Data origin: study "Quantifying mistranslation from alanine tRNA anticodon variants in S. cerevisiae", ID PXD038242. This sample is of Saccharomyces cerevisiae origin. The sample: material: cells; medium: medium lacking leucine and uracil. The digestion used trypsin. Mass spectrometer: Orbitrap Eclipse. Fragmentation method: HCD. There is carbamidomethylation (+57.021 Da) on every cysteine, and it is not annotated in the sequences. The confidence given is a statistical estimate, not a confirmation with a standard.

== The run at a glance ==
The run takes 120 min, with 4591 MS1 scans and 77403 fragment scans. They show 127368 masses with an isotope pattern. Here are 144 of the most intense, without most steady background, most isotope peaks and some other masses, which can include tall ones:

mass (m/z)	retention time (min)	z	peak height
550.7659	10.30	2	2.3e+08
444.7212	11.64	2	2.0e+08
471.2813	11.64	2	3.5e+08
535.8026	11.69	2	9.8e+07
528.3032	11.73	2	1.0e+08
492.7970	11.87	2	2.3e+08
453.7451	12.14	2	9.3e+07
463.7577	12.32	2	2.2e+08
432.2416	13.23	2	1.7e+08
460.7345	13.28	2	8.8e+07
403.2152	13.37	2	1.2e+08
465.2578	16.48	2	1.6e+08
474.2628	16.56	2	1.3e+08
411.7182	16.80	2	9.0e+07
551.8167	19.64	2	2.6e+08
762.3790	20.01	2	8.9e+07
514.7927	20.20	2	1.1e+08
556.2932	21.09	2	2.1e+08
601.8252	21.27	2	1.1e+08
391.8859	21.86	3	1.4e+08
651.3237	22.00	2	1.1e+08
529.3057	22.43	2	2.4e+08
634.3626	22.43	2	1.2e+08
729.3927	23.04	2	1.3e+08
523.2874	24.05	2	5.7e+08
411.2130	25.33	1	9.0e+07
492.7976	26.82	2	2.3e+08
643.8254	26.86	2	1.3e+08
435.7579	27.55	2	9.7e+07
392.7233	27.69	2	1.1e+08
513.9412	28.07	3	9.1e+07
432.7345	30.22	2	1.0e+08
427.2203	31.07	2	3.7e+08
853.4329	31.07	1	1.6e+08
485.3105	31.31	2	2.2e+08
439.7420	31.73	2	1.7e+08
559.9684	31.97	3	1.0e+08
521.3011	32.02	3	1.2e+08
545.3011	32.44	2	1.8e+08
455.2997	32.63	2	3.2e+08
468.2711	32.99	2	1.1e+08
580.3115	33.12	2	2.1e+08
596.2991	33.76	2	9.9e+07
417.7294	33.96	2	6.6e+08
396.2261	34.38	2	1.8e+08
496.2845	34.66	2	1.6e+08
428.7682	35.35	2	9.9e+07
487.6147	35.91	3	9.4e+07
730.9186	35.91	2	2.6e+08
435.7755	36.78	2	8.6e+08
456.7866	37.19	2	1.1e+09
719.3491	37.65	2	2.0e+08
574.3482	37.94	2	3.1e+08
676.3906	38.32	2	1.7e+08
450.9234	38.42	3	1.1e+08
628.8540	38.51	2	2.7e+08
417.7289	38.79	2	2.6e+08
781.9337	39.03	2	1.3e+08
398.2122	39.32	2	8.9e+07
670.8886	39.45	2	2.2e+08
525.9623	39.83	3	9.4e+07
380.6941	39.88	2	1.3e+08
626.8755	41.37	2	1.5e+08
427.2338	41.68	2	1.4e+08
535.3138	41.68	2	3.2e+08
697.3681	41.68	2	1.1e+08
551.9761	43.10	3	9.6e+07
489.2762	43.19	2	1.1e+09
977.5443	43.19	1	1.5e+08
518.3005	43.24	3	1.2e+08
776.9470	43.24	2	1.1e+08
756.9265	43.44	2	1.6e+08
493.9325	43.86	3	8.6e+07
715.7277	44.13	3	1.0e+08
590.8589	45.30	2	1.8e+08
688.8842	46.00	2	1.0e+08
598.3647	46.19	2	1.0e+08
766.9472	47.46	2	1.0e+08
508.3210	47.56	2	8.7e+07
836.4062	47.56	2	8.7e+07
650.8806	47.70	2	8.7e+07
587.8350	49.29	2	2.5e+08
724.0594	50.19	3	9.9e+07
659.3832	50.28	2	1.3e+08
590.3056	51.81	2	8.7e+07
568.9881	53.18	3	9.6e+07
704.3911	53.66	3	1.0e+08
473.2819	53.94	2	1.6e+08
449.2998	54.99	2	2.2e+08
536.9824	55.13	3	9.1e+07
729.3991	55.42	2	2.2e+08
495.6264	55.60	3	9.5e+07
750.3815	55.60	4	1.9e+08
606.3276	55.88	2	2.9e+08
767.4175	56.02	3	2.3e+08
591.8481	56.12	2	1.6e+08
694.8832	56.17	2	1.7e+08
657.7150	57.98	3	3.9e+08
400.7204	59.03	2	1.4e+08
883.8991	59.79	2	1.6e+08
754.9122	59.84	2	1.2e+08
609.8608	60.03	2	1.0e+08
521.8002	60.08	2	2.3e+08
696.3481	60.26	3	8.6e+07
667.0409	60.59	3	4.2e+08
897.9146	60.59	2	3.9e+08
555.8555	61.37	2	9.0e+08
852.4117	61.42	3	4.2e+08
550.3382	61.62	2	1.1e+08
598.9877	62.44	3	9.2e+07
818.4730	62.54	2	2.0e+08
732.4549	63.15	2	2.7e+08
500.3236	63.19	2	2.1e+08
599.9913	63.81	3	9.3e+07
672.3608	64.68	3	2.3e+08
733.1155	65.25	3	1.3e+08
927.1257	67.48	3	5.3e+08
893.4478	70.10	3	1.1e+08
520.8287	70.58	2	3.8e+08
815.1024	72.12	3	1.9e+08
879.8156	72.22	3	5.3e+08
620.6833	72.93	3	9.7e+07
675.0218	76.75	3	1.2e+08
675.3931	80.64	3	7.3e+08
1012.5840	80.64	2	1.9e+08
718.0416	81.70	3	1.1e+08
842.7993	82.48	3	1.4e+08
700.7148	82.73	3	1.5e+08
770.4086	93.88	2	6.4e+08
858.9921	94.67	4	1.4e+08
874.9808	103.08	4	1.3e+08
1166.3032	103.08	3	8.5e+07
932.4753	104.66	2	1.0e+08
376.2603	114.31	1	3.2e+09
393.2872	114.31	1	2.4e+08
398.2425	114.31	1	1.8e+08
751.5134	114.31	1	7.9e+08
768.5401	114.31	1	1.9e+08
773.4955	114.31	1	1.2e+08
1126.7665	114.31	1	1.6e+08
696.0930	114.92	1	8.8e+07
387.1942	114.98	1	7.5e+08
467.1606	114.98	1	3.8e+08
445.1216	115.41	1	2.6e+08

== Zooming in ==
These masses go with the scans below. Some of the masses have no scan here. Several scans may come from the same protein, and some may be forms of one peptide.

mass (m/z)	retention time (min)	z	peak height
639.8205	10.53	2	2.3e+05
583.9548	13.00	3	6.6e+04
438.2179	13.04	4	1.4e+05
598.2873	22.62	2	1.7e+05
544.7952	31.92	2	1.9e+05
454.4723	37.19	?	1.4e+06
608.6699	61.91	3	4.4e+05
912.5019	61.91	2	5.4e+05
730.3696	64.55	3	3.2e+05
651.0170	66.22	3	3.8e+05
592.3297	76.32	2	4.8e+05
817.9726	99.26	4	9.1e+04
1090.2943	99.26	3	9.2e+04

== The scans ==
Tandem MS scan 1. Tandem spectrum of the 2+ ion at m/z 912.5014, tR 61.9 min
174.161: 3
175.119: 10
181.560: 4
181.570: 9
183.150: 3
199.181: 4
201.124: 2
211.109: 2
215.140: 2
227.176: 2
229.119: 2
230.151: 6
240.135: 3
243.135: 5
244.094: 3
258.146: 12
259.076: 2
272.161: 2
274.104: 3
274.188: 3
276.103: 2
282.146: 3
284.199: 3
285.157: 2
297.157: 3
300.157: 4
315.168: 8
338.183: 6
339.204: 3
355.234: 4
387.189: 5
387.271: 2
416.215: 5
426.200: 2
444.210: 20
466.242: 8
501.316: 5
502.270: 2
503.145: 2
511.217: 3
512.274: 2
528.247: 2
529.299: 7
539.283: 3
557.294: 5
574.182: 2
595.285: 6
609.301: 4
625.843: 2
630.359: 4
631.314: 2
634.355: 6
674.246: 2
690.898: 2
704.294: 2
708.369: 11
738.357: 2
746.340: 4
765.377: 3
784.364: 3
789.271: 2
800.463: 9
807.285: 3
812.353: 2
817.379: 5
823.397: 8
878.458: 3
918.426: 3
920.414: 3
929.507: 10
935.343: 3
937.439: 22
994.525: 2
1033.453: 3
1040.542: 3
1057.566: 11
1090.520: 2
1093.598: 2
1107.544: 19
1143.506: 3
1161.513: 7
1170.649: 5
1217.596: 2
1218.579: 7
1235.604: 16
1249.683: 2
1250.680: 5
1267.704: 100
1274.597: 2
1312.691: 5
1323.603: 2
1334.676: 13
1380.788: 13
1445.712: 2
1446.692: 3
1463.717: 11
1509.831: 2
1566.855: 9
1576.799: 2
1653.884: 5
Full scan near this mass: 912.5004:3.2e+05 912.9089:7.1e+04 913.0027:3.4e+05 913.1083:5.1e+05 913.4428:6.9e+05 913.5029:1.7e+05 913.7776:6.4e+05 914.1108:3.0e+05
Peptide matches: {"K[+42.0106]SGELPLQEK[+42.0106]ENLVR": "90%"}
From: GLC7-interacting protein 3 (GIP3, Q03016)
Ion assignments: 175.12 y(1); 215.14 EL-CO internal; 230.15 a(2); 240.14 b(2)-H2O; 243.14 EL internal; 244.09 EN internal; 258.15 b(2); 272.16 EK[+42.0106]-CO internal; 274.10 SGE internal; 274.19 y(2); 282.15 EK[+42.0106]-H2O internal; 297.16 b(3)-H2O; 300.16 EK[+42.0106] internal; 315.17 b(3); 339.20 PLQ internal; 387.19 SGEL internal; 387.27 y(3); 416.22 a(4); 426.20 b(4)-H2O; 444.21 b(4); 501.32 y(4); 529.30 a(5); 539.28 b(5)-H2O; 557.29 b(5); 625.84 y(10)-NH3++; 630.36 y(5); 634.36 y(10)++; 690.90 y(11)++; 800.46 y(6); 878.46 b(8)-NH3; 929.51 y(7); 1040.54 y(8)-NH3; 1057.57 y(8); 1170.65 y(9); 1249.68 y(10)-H2O; 1250.68 y(10)-NH3; 1267.70 y(10); 1380.79 y(11); 1509.83 y(12); 1566.86 y(13); 1653.88 y(14)

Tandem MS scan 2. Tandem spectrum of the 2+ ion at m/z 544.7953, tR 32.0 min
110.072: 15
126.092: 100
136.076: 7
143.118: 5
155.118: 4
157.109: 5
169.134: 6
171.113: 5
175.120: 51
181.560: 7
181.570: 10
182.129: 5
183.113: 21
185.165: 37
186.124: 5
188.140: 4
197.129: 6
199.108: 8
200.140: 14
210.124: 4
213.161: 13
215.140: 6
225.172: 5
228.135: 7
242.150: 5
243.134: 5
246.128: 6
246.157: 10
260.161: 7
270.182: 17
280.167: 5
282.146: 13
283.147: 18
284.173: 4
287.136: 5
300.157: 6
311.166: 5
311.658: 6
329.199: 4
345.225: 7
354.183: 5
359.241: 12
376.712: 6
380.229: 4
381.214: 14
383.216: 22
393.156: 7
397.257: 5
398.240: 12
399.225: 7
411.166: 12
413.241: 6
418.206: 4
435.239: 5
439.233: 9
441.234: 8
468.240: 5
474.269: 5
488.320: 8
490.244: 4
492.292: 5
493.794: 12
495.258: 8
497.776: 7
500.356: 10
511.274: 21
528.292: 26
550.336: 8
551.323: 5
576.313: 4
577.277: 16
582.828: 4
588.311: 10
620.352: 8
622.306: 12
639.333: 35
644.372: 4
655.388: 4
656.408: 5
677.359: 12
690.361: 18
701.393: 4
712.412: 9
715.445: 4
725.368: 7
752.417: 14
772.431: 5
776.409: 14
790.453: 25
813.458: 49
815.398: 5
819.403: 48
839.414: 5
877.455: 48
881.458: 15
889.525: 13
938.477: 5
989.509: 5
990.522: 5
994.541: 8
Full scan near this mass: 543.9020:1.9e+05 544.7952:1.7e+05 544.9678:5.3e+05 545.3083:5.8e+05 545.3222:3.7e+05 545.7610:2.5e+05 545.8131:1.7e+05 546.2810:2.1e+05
Peptide matches: {"VK[+42.0106]EISSPMR": "99%"}
From: GLC7-interacting protein 3 (GIP3, Q03016)
Ion assignments: 126.09 immonium K(ac)-NH3; 143.12 immonium K(ac); 157.11 y(1)-H2O; 175.12 y(1); 270.18 b(2); 381.21 b(3)-H2O; 399.23 b(3); 490.24 y(4); 495.26 y(8)++; 577.28 y(5); 690.36 y(6); 819.40 y(7); 989.51 y(8)

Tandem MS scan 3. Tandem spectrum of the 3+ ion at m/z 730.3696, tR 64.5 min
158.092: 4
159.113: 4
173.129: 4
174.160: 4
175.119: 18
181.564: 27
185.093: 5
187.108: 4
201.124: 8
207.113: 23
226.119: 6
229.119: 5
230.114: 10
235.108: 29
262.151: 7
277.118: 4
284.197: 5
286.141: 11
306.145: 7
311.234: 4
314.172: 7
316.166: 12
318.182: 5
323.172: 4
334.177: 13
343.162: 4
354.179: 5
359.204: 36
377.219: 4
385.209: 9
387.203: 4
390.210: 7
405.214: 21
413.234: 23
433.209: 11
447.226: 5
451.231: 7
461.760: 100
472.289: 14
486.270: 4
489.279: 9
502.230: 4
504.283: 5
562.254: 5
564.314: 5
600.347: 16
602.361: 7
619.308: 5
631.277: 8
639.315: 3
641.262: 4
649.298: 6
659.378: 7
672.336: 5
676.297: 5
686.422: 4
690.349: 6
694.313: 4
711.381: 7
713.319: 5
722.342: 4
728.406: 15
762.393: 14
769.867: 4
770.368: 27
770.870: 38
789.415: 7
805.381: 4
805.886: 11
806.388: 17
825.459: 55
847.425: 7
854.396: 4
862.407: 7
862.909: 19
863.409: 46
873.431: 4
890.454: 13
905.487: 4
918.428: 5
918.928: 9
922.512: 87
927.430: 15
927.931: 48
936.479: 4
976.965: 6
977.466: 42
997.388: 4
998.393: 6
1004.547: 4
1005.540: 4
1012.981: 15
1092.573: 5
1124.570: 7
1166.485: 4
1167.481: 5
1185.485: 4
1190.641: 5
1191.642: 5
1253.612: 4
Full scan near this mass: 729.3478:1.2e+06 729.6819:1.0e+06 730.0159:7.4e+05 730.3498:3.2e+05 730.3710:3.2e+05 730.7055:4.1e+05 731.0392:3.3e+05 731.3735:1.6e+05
Peptide matches: {"VSFAVDK[+42.0106]FESDPPQQLPSR": "99%"}
From: GLC7-interacting protein 3 (GIP3, Q03016)
Ion assignments: 158.09 y(1)-NH3; 159.11 a(2); 175.12 y(1); 185.09 PS internal; 187.11 b(2); 207.11 SF-CO internal; 226.12 PQ internal; 235.11 SF internal; 262.15 y(2); 277.12 FE internal; 286.14 DK[+42.0106] internal; 306.15 SFA internal; 316.17 b(3)-H2O; 318.18 K[+42.0106]F internal; 323.17 PPQ internal; 334.18 b(3); 354.18 PQQ internal; 359.20 y(3); 377.22 a(4); 385.21 VDK[+42.0106] internal; 387.20 b(4)-H2O; 405.21 b(4); 413.23 y(7)++; 433.21 DK[+42.0106]F internal; 447.23 K[+42.0106]FE internal; 451.23 PPQQ internal; 461.76 y(8)++; 472.29 y(4); 486.27 b(5)-H2O; 504.28 b(5); 562.25 DK[+42.0106]FE internal; 564.31 PPQQL internal; 600.35 y(5); 619.31 b(6); 711.38 y(6)-NH3; 722.34 b(13)-H2O++; 728.41 y(6); 789.42 b(7); 825.46 y(7); 905.49 y(8)-NH3; 922.51 y(8); 936.48 b(8); 1124.57 y(10); 1253.61 y(11)

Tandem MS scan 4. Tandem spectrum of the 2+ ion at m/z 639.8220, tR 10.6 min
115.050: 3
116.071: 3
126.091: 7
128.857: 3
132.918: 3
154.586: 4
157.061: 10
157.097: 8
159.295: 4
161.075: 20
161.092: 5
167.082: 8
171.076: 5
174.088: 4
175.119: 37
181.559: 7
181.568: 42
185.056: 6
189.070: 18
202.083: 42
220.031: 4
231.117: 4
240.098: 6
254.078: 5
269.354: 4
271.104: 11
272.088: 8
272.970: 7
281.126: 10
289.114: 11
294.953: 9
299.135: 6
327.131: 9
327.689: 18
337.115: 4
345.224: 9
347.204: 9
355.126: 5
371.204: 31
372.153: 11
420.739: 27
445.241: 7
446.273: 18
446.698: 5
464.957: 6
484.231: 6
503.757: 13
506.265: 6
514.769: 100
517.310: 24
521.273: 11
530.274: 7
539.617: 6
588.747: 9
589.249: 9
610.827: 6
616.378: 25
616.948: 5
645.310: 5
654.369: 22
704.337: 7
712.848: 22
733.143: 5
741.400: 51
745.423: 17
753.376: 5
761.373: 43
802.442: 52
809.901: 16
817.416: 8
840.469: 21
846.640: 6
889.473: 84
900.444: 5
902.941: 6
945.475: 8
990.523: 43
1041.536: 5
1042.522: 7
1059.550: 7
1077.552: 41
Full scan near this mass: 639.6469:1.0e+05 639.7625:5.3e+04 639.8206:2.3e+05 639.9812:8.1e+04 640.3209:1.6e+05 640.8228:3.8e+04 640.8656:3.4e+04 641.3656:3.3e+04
Peptide matches: {"SNSTSGEK[+42.0106]TK[+42.0106]R": "90%"}
From: GLC7-interacting protein 3 (GIP3, Q03016)
Ion assignments: 126.09 immonium K(ac)-NH3; 174.09 a(2); 175.12 y(1); 185.06 b(2)-NH3; 202.08 b(2); 271.10 b(3)-H2O; 272.09 b(3)-NH3; 289.11 b(3); 345.22 y(2); 372.15 b(4)-H2O; 445.24 y(7)++; 446.27 y(3); 530.27 y(9)-H2O++; 616.38 y(4); 745.42 y(5); 802.44 y(6); 889.47 y(7); 990.52 y(8); 1059.55 y(9)-H2O; 1077.55 y(9)

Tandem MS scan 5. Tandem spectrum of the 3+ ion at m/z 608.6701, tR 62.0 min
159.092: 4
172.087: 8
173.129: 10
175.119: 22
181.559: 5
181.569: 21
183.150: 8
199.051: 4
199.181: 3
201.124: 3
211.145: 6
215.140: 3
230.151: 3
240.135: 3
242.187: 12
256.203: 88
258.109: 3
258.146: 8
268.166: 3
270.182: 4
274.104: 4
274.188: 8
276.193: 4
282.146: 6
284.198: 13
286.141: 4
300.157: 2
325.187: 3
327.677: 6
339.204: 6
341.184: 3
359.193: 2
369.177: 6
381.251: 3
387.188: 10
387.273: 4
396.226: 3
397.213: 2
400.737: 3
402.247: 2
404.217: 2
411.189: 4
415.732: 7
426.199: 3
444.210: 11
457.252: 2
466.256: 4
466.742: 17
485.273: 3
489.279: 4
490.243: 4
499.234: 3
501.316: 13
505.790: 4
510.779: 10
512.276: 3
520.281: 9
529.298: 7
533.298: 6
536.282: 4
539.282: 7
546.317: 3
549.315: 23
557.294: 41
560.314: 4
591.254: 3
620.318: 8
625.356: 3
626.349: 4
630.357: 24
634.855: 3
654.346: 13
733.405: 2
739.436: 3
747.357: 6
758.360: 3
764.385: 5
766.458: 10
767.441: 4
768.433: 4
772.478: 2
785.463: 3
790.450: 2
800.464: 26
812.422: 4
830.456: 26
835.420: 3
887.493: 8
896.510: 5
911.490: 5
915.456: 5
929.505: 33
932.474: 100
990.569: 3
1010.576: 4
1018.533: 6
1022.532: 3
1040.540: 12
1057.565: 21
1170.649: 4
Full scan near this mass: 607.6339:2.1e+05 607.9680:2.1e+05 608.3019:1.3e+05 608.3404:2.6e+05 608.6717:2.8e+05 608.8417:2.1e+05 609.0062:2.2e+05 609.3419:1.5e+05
The same neutral mass as scan 1, at another charge and at about the same time. The peaks in common include that scan's y(2), y(3), y(4), y(5), y(6), y(7), y(8) and y(9).
Peptide matches: {"K[+42.0106]SGELPLQEK[+42.0106]ENLVR": "85%"}
From: GLC7-interacting protein 3 (GIP3, Q03016)
Ion assignments: 175.12 y(1); 230.15 a(2); 240.14 b(2)-H2O; 258.15 b(2); 274.10 SGE internal; 274.19 y(2); 282.15 GEL-H2O internal; 300.16 GEL internal; 327.68 b(6)++; 339.20 PLQ internal; 387.19 SGEL internal; 387.27 y(3); 400.74 y(6)++; 426.20 b(4)-H2O; 444.21 b(4); 501.32 y(4); 520.28 y(8)-H2O++; 529.30 a(5); 539.28 b(5)-H2O; 557.29 b(5); 625.36 y(10)-H2O++; 626.35 a(6); 630.36 y(5); 654.35 b(6); 800.46 y(6); 911.49 y(7)-H2O; 929.51 y(7); 1040.54 y(8)-NH3; 1057.57 y(8); 1170.65 y(9)

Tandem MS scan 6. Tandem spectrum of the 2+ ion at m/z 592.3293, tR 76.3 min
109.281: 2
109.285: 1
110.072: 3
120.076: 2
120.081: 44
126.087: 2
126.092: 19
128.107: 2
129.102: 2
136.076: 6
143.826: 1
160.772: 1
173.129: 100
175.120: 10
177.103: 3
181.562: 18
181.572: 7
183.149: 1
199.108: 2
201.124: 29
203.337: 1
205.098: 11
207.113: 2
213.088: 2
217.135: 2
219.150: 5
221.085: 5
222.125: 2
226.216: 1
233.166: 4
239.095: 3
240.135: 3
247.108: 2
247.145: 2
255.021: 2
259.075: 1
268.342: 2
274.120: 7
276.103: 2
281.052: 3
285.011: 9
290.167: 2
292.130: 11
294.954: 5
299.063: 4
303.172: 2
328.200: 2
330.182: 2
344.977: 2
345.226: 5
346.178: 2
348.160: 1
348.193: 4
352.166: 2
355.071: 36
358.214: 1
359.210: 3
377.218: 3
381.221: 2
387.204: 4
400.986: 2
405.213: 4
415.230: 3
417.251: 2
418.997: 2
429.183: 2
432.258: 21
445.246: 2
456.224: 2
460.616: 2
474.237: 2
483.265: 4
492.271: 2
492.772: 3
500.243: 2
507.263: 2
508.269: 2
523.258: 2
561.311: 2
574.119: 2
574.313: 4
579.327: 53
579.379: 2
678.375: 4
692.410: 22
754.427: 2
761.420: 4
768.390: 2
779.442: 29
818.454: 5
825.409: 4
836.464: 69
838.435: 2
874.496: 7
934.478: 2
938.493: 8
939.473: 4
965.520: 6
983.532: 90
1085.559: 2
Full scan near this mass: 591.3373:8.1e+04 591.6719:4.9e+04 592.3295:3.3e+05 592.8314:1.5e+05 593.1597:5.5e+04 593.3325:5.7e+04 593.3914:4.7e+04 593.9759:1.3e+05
Peptide matches: {"SIFGSLFSK[+42.0106]R": "99%"}
From: GLC7-interacting protein 3 (GIP3, Q03016)
Ion assignments: 120.08 immonium F; 126.09 immonium K(ac)-NH3; 173.13 a(2); 175.12 y(1); 177.10 FG-CO internal; 201.12 b(2); 205.10 FG internal; 274.12 FGS-H2O internal; 292.13 FGS internal; 328.20 y(2)-NH3; 330.18 b(3)-H2O; 345.23 y(2); 348.19 b(3); 377.22 a(4); 381.22 y(6)-H2O++; 387.20 b(4)-H2O; 405.21 b(4); 415.23 y(3)-NH3; 432.26 y(3); 474.24 b(5)-H2O; 483.27 y(8)-H2O++; 492.27 y(8)++; 561.31 y(4)-H2O; 579.33 y(4); 692.41 y(5); 779.44 y(6); 818.45 y(7)-H2O; 836.46 y(7); 965.52 y(8)-H2O; 983.53 y(8)

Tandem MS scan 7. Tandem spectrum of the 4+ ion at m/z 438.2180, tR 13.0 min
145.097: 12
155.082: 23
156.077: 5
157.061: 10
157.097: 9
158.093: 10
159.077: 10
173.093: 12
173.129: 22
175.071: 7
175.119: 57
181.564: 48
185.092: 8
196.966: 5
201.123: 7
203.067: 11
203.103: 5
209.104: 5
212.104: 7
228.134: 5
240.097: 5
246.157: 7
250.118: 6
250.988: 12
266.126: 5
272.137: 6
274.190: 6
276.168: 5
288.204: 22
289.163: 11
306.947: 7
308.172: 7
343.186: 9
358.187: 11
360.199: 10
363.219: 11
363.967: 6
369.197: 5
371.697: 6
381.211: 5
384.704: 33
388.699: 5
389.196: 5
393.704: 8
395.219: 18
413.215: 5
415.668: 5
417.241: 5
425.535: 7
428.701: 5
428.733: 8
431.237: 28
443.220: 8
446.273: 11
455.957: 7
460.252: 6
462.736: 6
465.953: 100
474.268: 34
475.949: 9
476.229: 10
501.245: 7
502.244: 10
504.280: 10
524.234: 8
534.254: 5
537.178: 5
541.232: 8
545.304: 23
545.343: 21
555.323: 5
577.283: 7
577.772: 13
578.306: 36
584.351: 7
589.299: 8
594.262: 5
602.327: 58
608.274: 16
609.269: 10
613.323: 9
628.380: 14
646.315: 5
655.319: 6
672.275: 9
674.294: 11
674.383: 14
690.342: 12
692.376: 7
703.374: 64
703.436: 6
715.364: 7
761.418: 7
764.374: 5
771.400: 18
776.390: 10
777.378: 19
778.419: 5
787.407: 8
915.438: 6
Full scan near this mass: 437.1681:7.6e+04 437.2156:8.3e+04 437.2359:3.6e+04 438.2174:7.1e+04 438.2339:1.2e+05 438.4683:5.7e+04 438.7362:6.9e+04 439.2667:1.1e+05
Peptide matches: {"EAAK[+42.0106]HQQEAHFAANR": "90%", "[+42.0106]-EAAKHQQEAHFAANR": "10%"}
The site of the modification is ambiguous.
From: GLC7-interacting protein 3 (GIP3, Q03016)
Ion assignments (first sequence): 158.09 y(1)-NH3; 173.09 a(2); 175.12 y(1); 272.14 y(2)-NH3; 289.16 y(2); 358.19 y(6)++; 360.20 y(3); 393.70 y(7)++; 431.24 y(4); 577.28 y(10)-H2O++; 577.77 b(10)-H2O++; 578.31 y(5); 715.36 y(6); 915.44 y(8)
Likely co-fragmented peptide: VSTEVDAR/2 at m/z 438.73, with 246.16 y(2); 460.25 y(4); 589.30 y(5); 690.34 y(6); 777.38 y(7)

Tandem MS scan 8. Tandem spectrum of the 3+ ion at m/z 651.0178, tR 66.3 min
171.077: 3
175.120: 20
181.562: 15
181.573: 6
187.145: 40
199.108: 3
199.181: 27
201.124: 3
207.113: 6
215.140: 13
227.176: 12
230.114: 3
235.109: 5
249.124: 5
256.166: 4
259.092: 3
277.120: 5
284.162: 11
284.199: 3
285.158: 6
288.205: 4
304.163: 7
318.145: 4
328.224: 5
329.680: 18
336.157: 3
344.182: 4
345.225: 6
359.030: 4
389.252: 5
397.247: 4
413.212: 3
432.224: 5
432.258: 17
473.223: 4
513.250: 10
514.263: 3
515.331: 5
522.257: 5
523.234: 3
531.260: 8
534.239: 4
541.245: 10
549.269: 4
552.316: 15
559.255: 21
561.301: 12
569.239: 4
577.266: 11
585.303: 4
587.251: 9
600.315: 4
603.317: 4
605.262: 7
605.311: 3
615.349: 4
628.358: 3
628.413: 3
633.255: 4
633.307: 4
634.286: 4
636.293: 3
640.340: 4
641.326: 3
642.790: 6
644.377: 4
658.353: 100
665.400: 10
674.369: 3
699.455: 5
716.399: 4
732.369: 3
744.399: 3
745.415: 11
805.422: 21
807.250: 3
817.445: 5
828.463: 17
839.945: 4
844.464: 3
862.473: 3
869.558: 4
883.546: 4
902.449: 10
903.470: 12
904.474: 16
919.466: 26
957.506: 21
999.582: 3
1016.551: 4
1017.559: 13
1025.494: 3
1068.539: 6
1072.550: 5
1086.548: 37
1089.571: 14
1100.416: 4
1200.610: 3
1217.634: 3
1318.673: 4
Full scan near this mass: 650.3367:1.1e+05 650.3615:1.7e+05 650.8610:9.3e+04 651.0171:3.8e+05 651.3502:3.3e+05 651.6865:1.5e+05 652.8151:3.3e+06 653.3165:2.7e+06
Peptide matches: {"LLTSFATQK[+42.0106]NFPESGIR": "99%"}
From: GLC7-interacting protein 3 (GIP3, Q03016)
Ion assignments: 175.12 y(1); 199.18 a(2); 227.18 b(2); 288.21 y(2); 318.15 TSF-H2O internal; 328.22 b(3); 329.68 y(6)++; 336.16 TSF internal; 345.23 y(3); 397.25 b(4)-H2O; 413.21 QK[+42.0106]N internal; 432.22 K[+42.0106]NF internal; 432.26 y(4); 514.26 TQK[+42.0106]N internal; 561.30 y(5); 600.32 y(10)-H2O++; 615.35 b(6)-H2O; 640.34 y(6)-H2O; 641.33 y(6)-NH3; 658.35 y(6); 716.40 b(7)-H2O; 805.42 y(7); 844.46 b(8)-H2O; 862.47 b(8); 919.47 y(8); 1072.55 y(9)-NH3; 1089.57 y(9); 1200.61 y(10)-NH3; 1217.63 y(10); 1318.67 y(11)

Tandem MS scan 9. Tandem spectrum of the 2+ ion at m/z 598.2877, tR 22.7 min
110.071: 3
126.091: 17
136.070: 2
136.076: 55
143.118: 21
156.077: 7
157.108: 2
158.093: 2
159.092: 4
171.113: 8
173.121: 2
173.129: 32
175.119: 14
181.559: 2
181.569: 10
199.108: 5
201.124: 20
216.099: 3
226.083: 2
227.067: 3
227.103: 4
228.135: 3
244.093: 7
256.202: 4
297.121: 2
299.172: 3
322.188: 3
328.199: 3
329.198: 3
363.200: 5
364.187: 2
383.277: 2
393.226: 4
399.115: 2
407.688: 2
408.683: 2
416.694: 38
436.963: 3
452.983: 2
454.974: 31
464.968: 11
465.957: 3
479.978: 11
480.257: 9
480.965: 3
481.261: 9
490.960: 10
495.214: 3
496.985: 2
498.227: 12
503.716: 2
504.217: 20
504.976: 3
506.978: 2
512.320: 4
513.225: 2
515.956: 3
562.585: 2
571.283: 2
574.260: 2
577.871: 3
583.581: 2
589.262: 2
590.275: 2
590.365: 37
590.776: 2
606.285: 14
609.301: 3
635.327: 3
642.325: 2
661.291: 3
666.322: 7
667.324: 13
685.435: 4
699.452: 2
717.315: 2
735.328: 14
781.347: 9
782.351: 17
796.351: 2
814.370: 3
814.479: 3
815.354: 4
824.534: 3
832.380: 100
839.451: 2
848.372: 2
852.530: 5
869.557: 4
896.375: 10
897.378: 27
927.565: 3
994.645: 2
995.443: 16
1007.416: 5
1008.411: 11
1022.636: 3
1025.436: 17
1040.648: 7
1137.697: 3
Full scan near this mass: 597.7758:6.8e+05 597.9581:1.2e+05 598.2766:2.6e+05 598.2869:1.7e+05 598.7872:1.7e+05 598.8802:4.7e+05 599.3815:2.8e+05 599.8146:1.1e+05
Peptide matches: {"SLYPENESTR": "99%"}
From: GLC7-interacting protein 3 (GIP3, Q03016)
Ion assignments: 136.08 immonium Y; 157.11 y(1)-H2O; 158.09 y(1)-NH3; 173.13 a(2); 175.12 y(1); 199.11 PE-CO internal; 201.12 b(2); 216.10 EN-CO internal; 226.08 EN-H2O internal; 227.10 PE internal; 244.09 EN internal; 363.20 y(3); 364.19 b(3); 407.69 y(7)-H2O++; 416.69 y(7)++; 498.23 y(8)++; 589.26 y(5)-NH3; 606.29 y(5); 717.32 y(6)-H2O; 735.33 y(6); 814.37 y(7)-H2O; 815.35 b(7)-H2O; 832.38 y(7); 995.44 y(8)

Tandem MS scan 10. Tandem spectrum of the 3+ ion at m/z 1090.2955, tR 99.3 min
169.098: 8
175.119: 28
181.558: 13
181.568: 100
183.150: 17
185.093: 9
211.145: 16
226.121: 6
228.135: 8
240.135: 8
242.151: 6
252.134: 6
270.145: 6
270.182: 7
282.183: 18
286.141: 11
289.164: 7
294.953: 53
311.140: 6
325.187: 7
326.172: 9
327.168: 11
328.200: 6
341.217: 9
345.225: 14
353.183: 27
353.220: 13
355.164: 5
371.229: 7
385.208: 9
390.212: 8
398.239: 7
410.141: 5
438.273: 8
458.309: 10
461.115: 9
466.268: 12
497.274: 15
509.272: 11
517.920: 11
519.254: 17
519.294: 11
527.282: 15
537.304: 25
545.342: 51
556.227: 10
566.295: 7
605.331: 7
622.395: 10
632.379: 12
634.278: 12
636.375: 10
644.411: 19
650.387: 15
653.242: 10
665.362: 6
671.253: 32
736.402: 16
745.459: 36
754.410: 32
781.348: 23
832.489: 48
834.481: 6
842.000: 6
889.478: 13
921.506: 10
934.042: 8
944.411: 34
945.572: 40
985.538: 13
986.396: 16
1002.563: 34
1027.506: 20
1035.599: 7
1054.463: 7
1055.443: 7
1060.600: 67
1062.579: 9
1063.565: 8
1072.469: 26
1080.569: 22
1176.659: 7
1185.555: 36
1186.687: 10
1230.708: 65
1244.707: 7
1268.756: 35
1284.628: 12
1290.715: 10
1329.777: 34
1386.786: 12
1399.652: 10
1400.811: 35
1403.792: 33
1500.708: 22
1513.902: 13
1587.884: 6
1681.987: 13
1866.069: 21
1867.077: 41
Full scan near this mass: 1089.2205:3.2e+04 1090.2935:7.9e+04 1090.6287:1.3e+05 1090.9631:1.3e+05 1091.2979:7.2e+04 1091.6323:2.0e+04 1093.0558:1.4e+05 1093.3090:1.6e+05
Peptide matches: {"GVAPTASK[+42.0106]PQTPILPSPALAVK[+42.0106]DLSTVSLK[+42.0106]R": "90%"}
From: GLC7-interacting protein 3 (GIP3, Q03016)
Ion assignments: 175.12 y(1); 228.14 b(3); 252.13 APT-H2O internal; 270.15 APT internal; 282.18 PAL internal; 325.19 b(4); 327.17 PQT internal; 328.20 y(2)-NH3; 341.22 AVK[+42.0106] internal; 345.23 y(2); 353.18 PSPA internal; 353.22 PALA internal; 371.23 SLK[+42.0106] internal; 385.21 VK[+42.0106]D internal; 458.31 y(3); 466.27 PSPAL internal; 497.27 b(6); 527.28 PTASK[+42.0106] internal; 537.30 PQTPI internal; 545.34 y(4); 566.30 b(7)-H2O; 622.40 PALAVK[+42.0106] internal; 644.41 y(5); 650.39 PQTPIL internal; 736.40 b(8)-H2O; 745.46 y(6); 754.41 b(8); 832.49 y(7); 945.57 y(8); 1060.60 y(9); 1080.57 b(11); 1230.71 y(10); 1290.72 b(13); 1329.78 y(11); 1400.81 y(12); 1403.79 b(14); 1513.90 y(13); 1587.88 b(16); 1681.99 y(15); 1866.07 y(17); 1867.08 y(17) isotope

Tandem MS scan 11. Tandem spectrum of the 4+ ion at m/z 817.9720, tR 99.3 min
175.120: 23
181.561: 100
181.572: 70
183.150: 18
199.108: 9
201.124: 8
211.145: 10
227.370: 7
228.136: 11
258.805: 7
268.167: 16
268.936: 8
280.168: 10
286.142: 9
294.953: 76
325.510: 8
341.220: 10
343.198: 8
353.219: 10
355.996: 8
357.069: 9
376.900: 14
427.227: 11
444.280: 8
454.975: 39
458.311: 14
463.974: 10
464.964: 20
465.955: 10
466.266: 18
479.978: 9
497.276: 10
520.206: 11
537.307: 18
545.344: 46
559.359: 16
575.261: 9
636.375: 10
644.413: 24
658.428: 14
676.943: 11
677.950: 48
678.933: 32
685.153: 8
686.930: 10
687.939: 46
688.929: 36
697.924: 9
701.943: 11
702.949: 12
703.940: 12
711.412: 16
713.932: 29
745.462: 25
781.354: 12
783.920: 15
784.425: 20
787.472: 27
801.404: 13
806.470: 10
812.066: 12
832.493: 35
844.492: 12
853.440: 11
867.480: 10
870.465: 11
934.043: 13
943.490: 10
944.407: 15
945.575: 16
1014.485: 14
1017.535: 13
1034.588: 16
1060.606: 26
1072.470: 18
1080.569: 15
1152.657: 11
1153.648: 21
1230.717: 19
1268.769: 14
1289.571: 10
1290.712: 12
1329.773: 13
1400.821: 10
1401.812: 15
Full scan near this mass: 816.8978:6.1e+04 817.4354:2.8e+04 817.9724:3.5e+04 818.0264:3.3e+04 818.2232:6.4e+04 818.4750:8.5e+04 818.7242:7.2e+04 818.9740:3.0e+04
The same neutral mass as scan 10, at another charge and at about the same time. Recurring here: scan 10's y(5), y(6), y(7), y(8), y(9), y(10), y(11) and y(12).
Peptide matches: {"GVAPTASK[+42.0106]PQTPILPSPALAVK[+42.0106]DLSTVSLK[+42.0106]R": "75%"}
From: GLC7-interacting protein 3 (GIP3, Q03016), if the peptide is right
Ion assignments: 175.12 y(1); 228.14 b(3); 268.17 VAP internal; 341.22 AVK[+42.0106] internal; 353.22 PALA internal; 458.31 y(3); 466.27 PSPAL internal; 497.28 b(6); 537.31 PQTPI internal; 545.34 y(4); 644.41 y(5); 745.46 y(6); 832.49 y(7); 945.58 y(8); 1060.61 y(9); 1080.57 b(11); 1153.65 b(23)-H2O++; 1230.72 y(10); 1290.71 b(13); 1329.77 y(11); 1400.82 y(12)

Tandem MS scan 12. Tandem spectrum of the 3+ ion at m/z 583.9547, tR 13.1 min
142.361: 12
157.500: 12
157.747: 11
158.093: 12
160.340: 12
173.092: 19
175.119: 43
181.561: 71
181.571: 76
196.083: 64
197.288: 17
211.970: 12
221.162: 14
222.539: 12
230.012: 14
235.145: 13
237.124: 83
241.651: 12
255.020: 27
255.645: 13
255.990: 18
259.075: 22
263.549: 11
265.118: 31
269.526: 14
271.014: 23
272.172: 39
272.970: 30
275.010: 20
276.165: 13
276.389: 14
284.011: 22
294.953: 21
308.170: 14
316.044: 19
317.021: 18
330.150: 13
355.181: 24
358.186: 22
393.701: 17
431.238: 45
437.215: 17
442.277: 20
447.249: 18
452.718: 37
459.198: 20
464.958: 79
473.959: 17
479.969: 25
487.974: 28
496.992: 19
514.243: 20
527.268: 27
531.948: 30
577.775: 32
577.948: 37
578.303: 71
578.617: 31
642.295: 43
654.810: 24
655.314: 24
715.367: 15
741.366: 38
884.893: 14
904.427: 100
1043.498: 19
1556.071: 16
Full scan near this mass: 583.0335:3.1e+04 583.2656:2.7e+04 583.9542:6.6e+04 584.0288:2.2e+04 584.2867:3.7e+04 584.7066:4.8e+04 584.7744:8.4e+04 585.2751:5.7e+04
Same neutral mass as scan 7, at another charge and at about the same time. The peaks in common include that scan's y(1), y(4), y(5), y(6), y(6)++ and y(7)++.
Peptide matches: {"EAAK[+42.0106]HQQEAHFAANR": "95%"}
From: GLC7-interacting protein 3 (GIP3, Q03016)
Ion assignments: 158.09 y(1)-NH3; 173.09 a(2); 175.12 y(1); 358.19 y(6)++; 393.70 y(7)++; 431.24 y(4); 577.78 b(10)-H2O++; 577.95 precursor-H2O+++; 578.30 y(5); 654.81 y(11)++; 655.31 y(11)++ isotope; 715.37 y(6); 1043.50 y(9)
Likely co-fragmented peptide: TYYVDHNTR/2 at m/z 584.78, with 265.12 b(2); 276.17 y(2); 527.27 y(4); 642.30 y(5); 741.37 y(6); 904.43 y(7)

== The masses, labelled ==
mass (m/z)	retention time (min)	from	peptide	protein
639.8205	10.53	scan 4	SNSTSGEK[+42.0106]TK[+42.0106]R	GIP3
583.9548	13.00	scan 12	EAAK[+42.0106]HQQEAHFAANR	GIP3
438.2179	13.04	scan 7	EAAK[+42.0106]HQQEAHFAANR (site uncertain)	GIP3
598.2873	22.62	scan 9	SLYPENESTR	GIP3
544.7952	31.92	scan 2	VK[+42.0106]EISSPMR	GIP3
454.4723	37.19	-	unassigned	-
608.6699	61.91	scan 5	K[+42.0106]SGELPLQEK[+42.0106]ENLVR	GIP3
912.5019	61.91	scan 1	K[+42.0106]SGELPLQEK[+42.0106]ENLVR	GIP3
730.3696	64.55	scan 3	VSFAVDK[+42.0106]FESDPPQQLPSR	GIP3
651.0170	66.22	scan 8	LLTSFATQK[+42.0106]NFPESGIR	GIP3
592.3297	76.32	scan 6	SIFGSLFSK[+42.0106]R	GIP3
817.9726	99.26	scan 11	GVAPTASK[+42.0106]PQTPILPSPALAVK[+42.0106]DLSTVSLK[+42.0106]R (uncertain)	GIP3, if the peptide is right
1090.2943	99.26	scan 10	GVAPTASK[+42.0106]PQTPILPSPALAVK[+42.0106]DLSTVSLK[+42.0106]R	GIP3

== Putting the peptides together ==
- Scans 1, 2, 3, 4, 5, 6, 7, 8, 9, 10 and 12: 9 peptides of GLC7-interacting protein 3 (GIP3, Q03016). These scans cover residues 187-207, 245-303, 366-380, 645-661, 976-990 and 1116-1125 of its 1276 residues. Scan 11 may belong here too.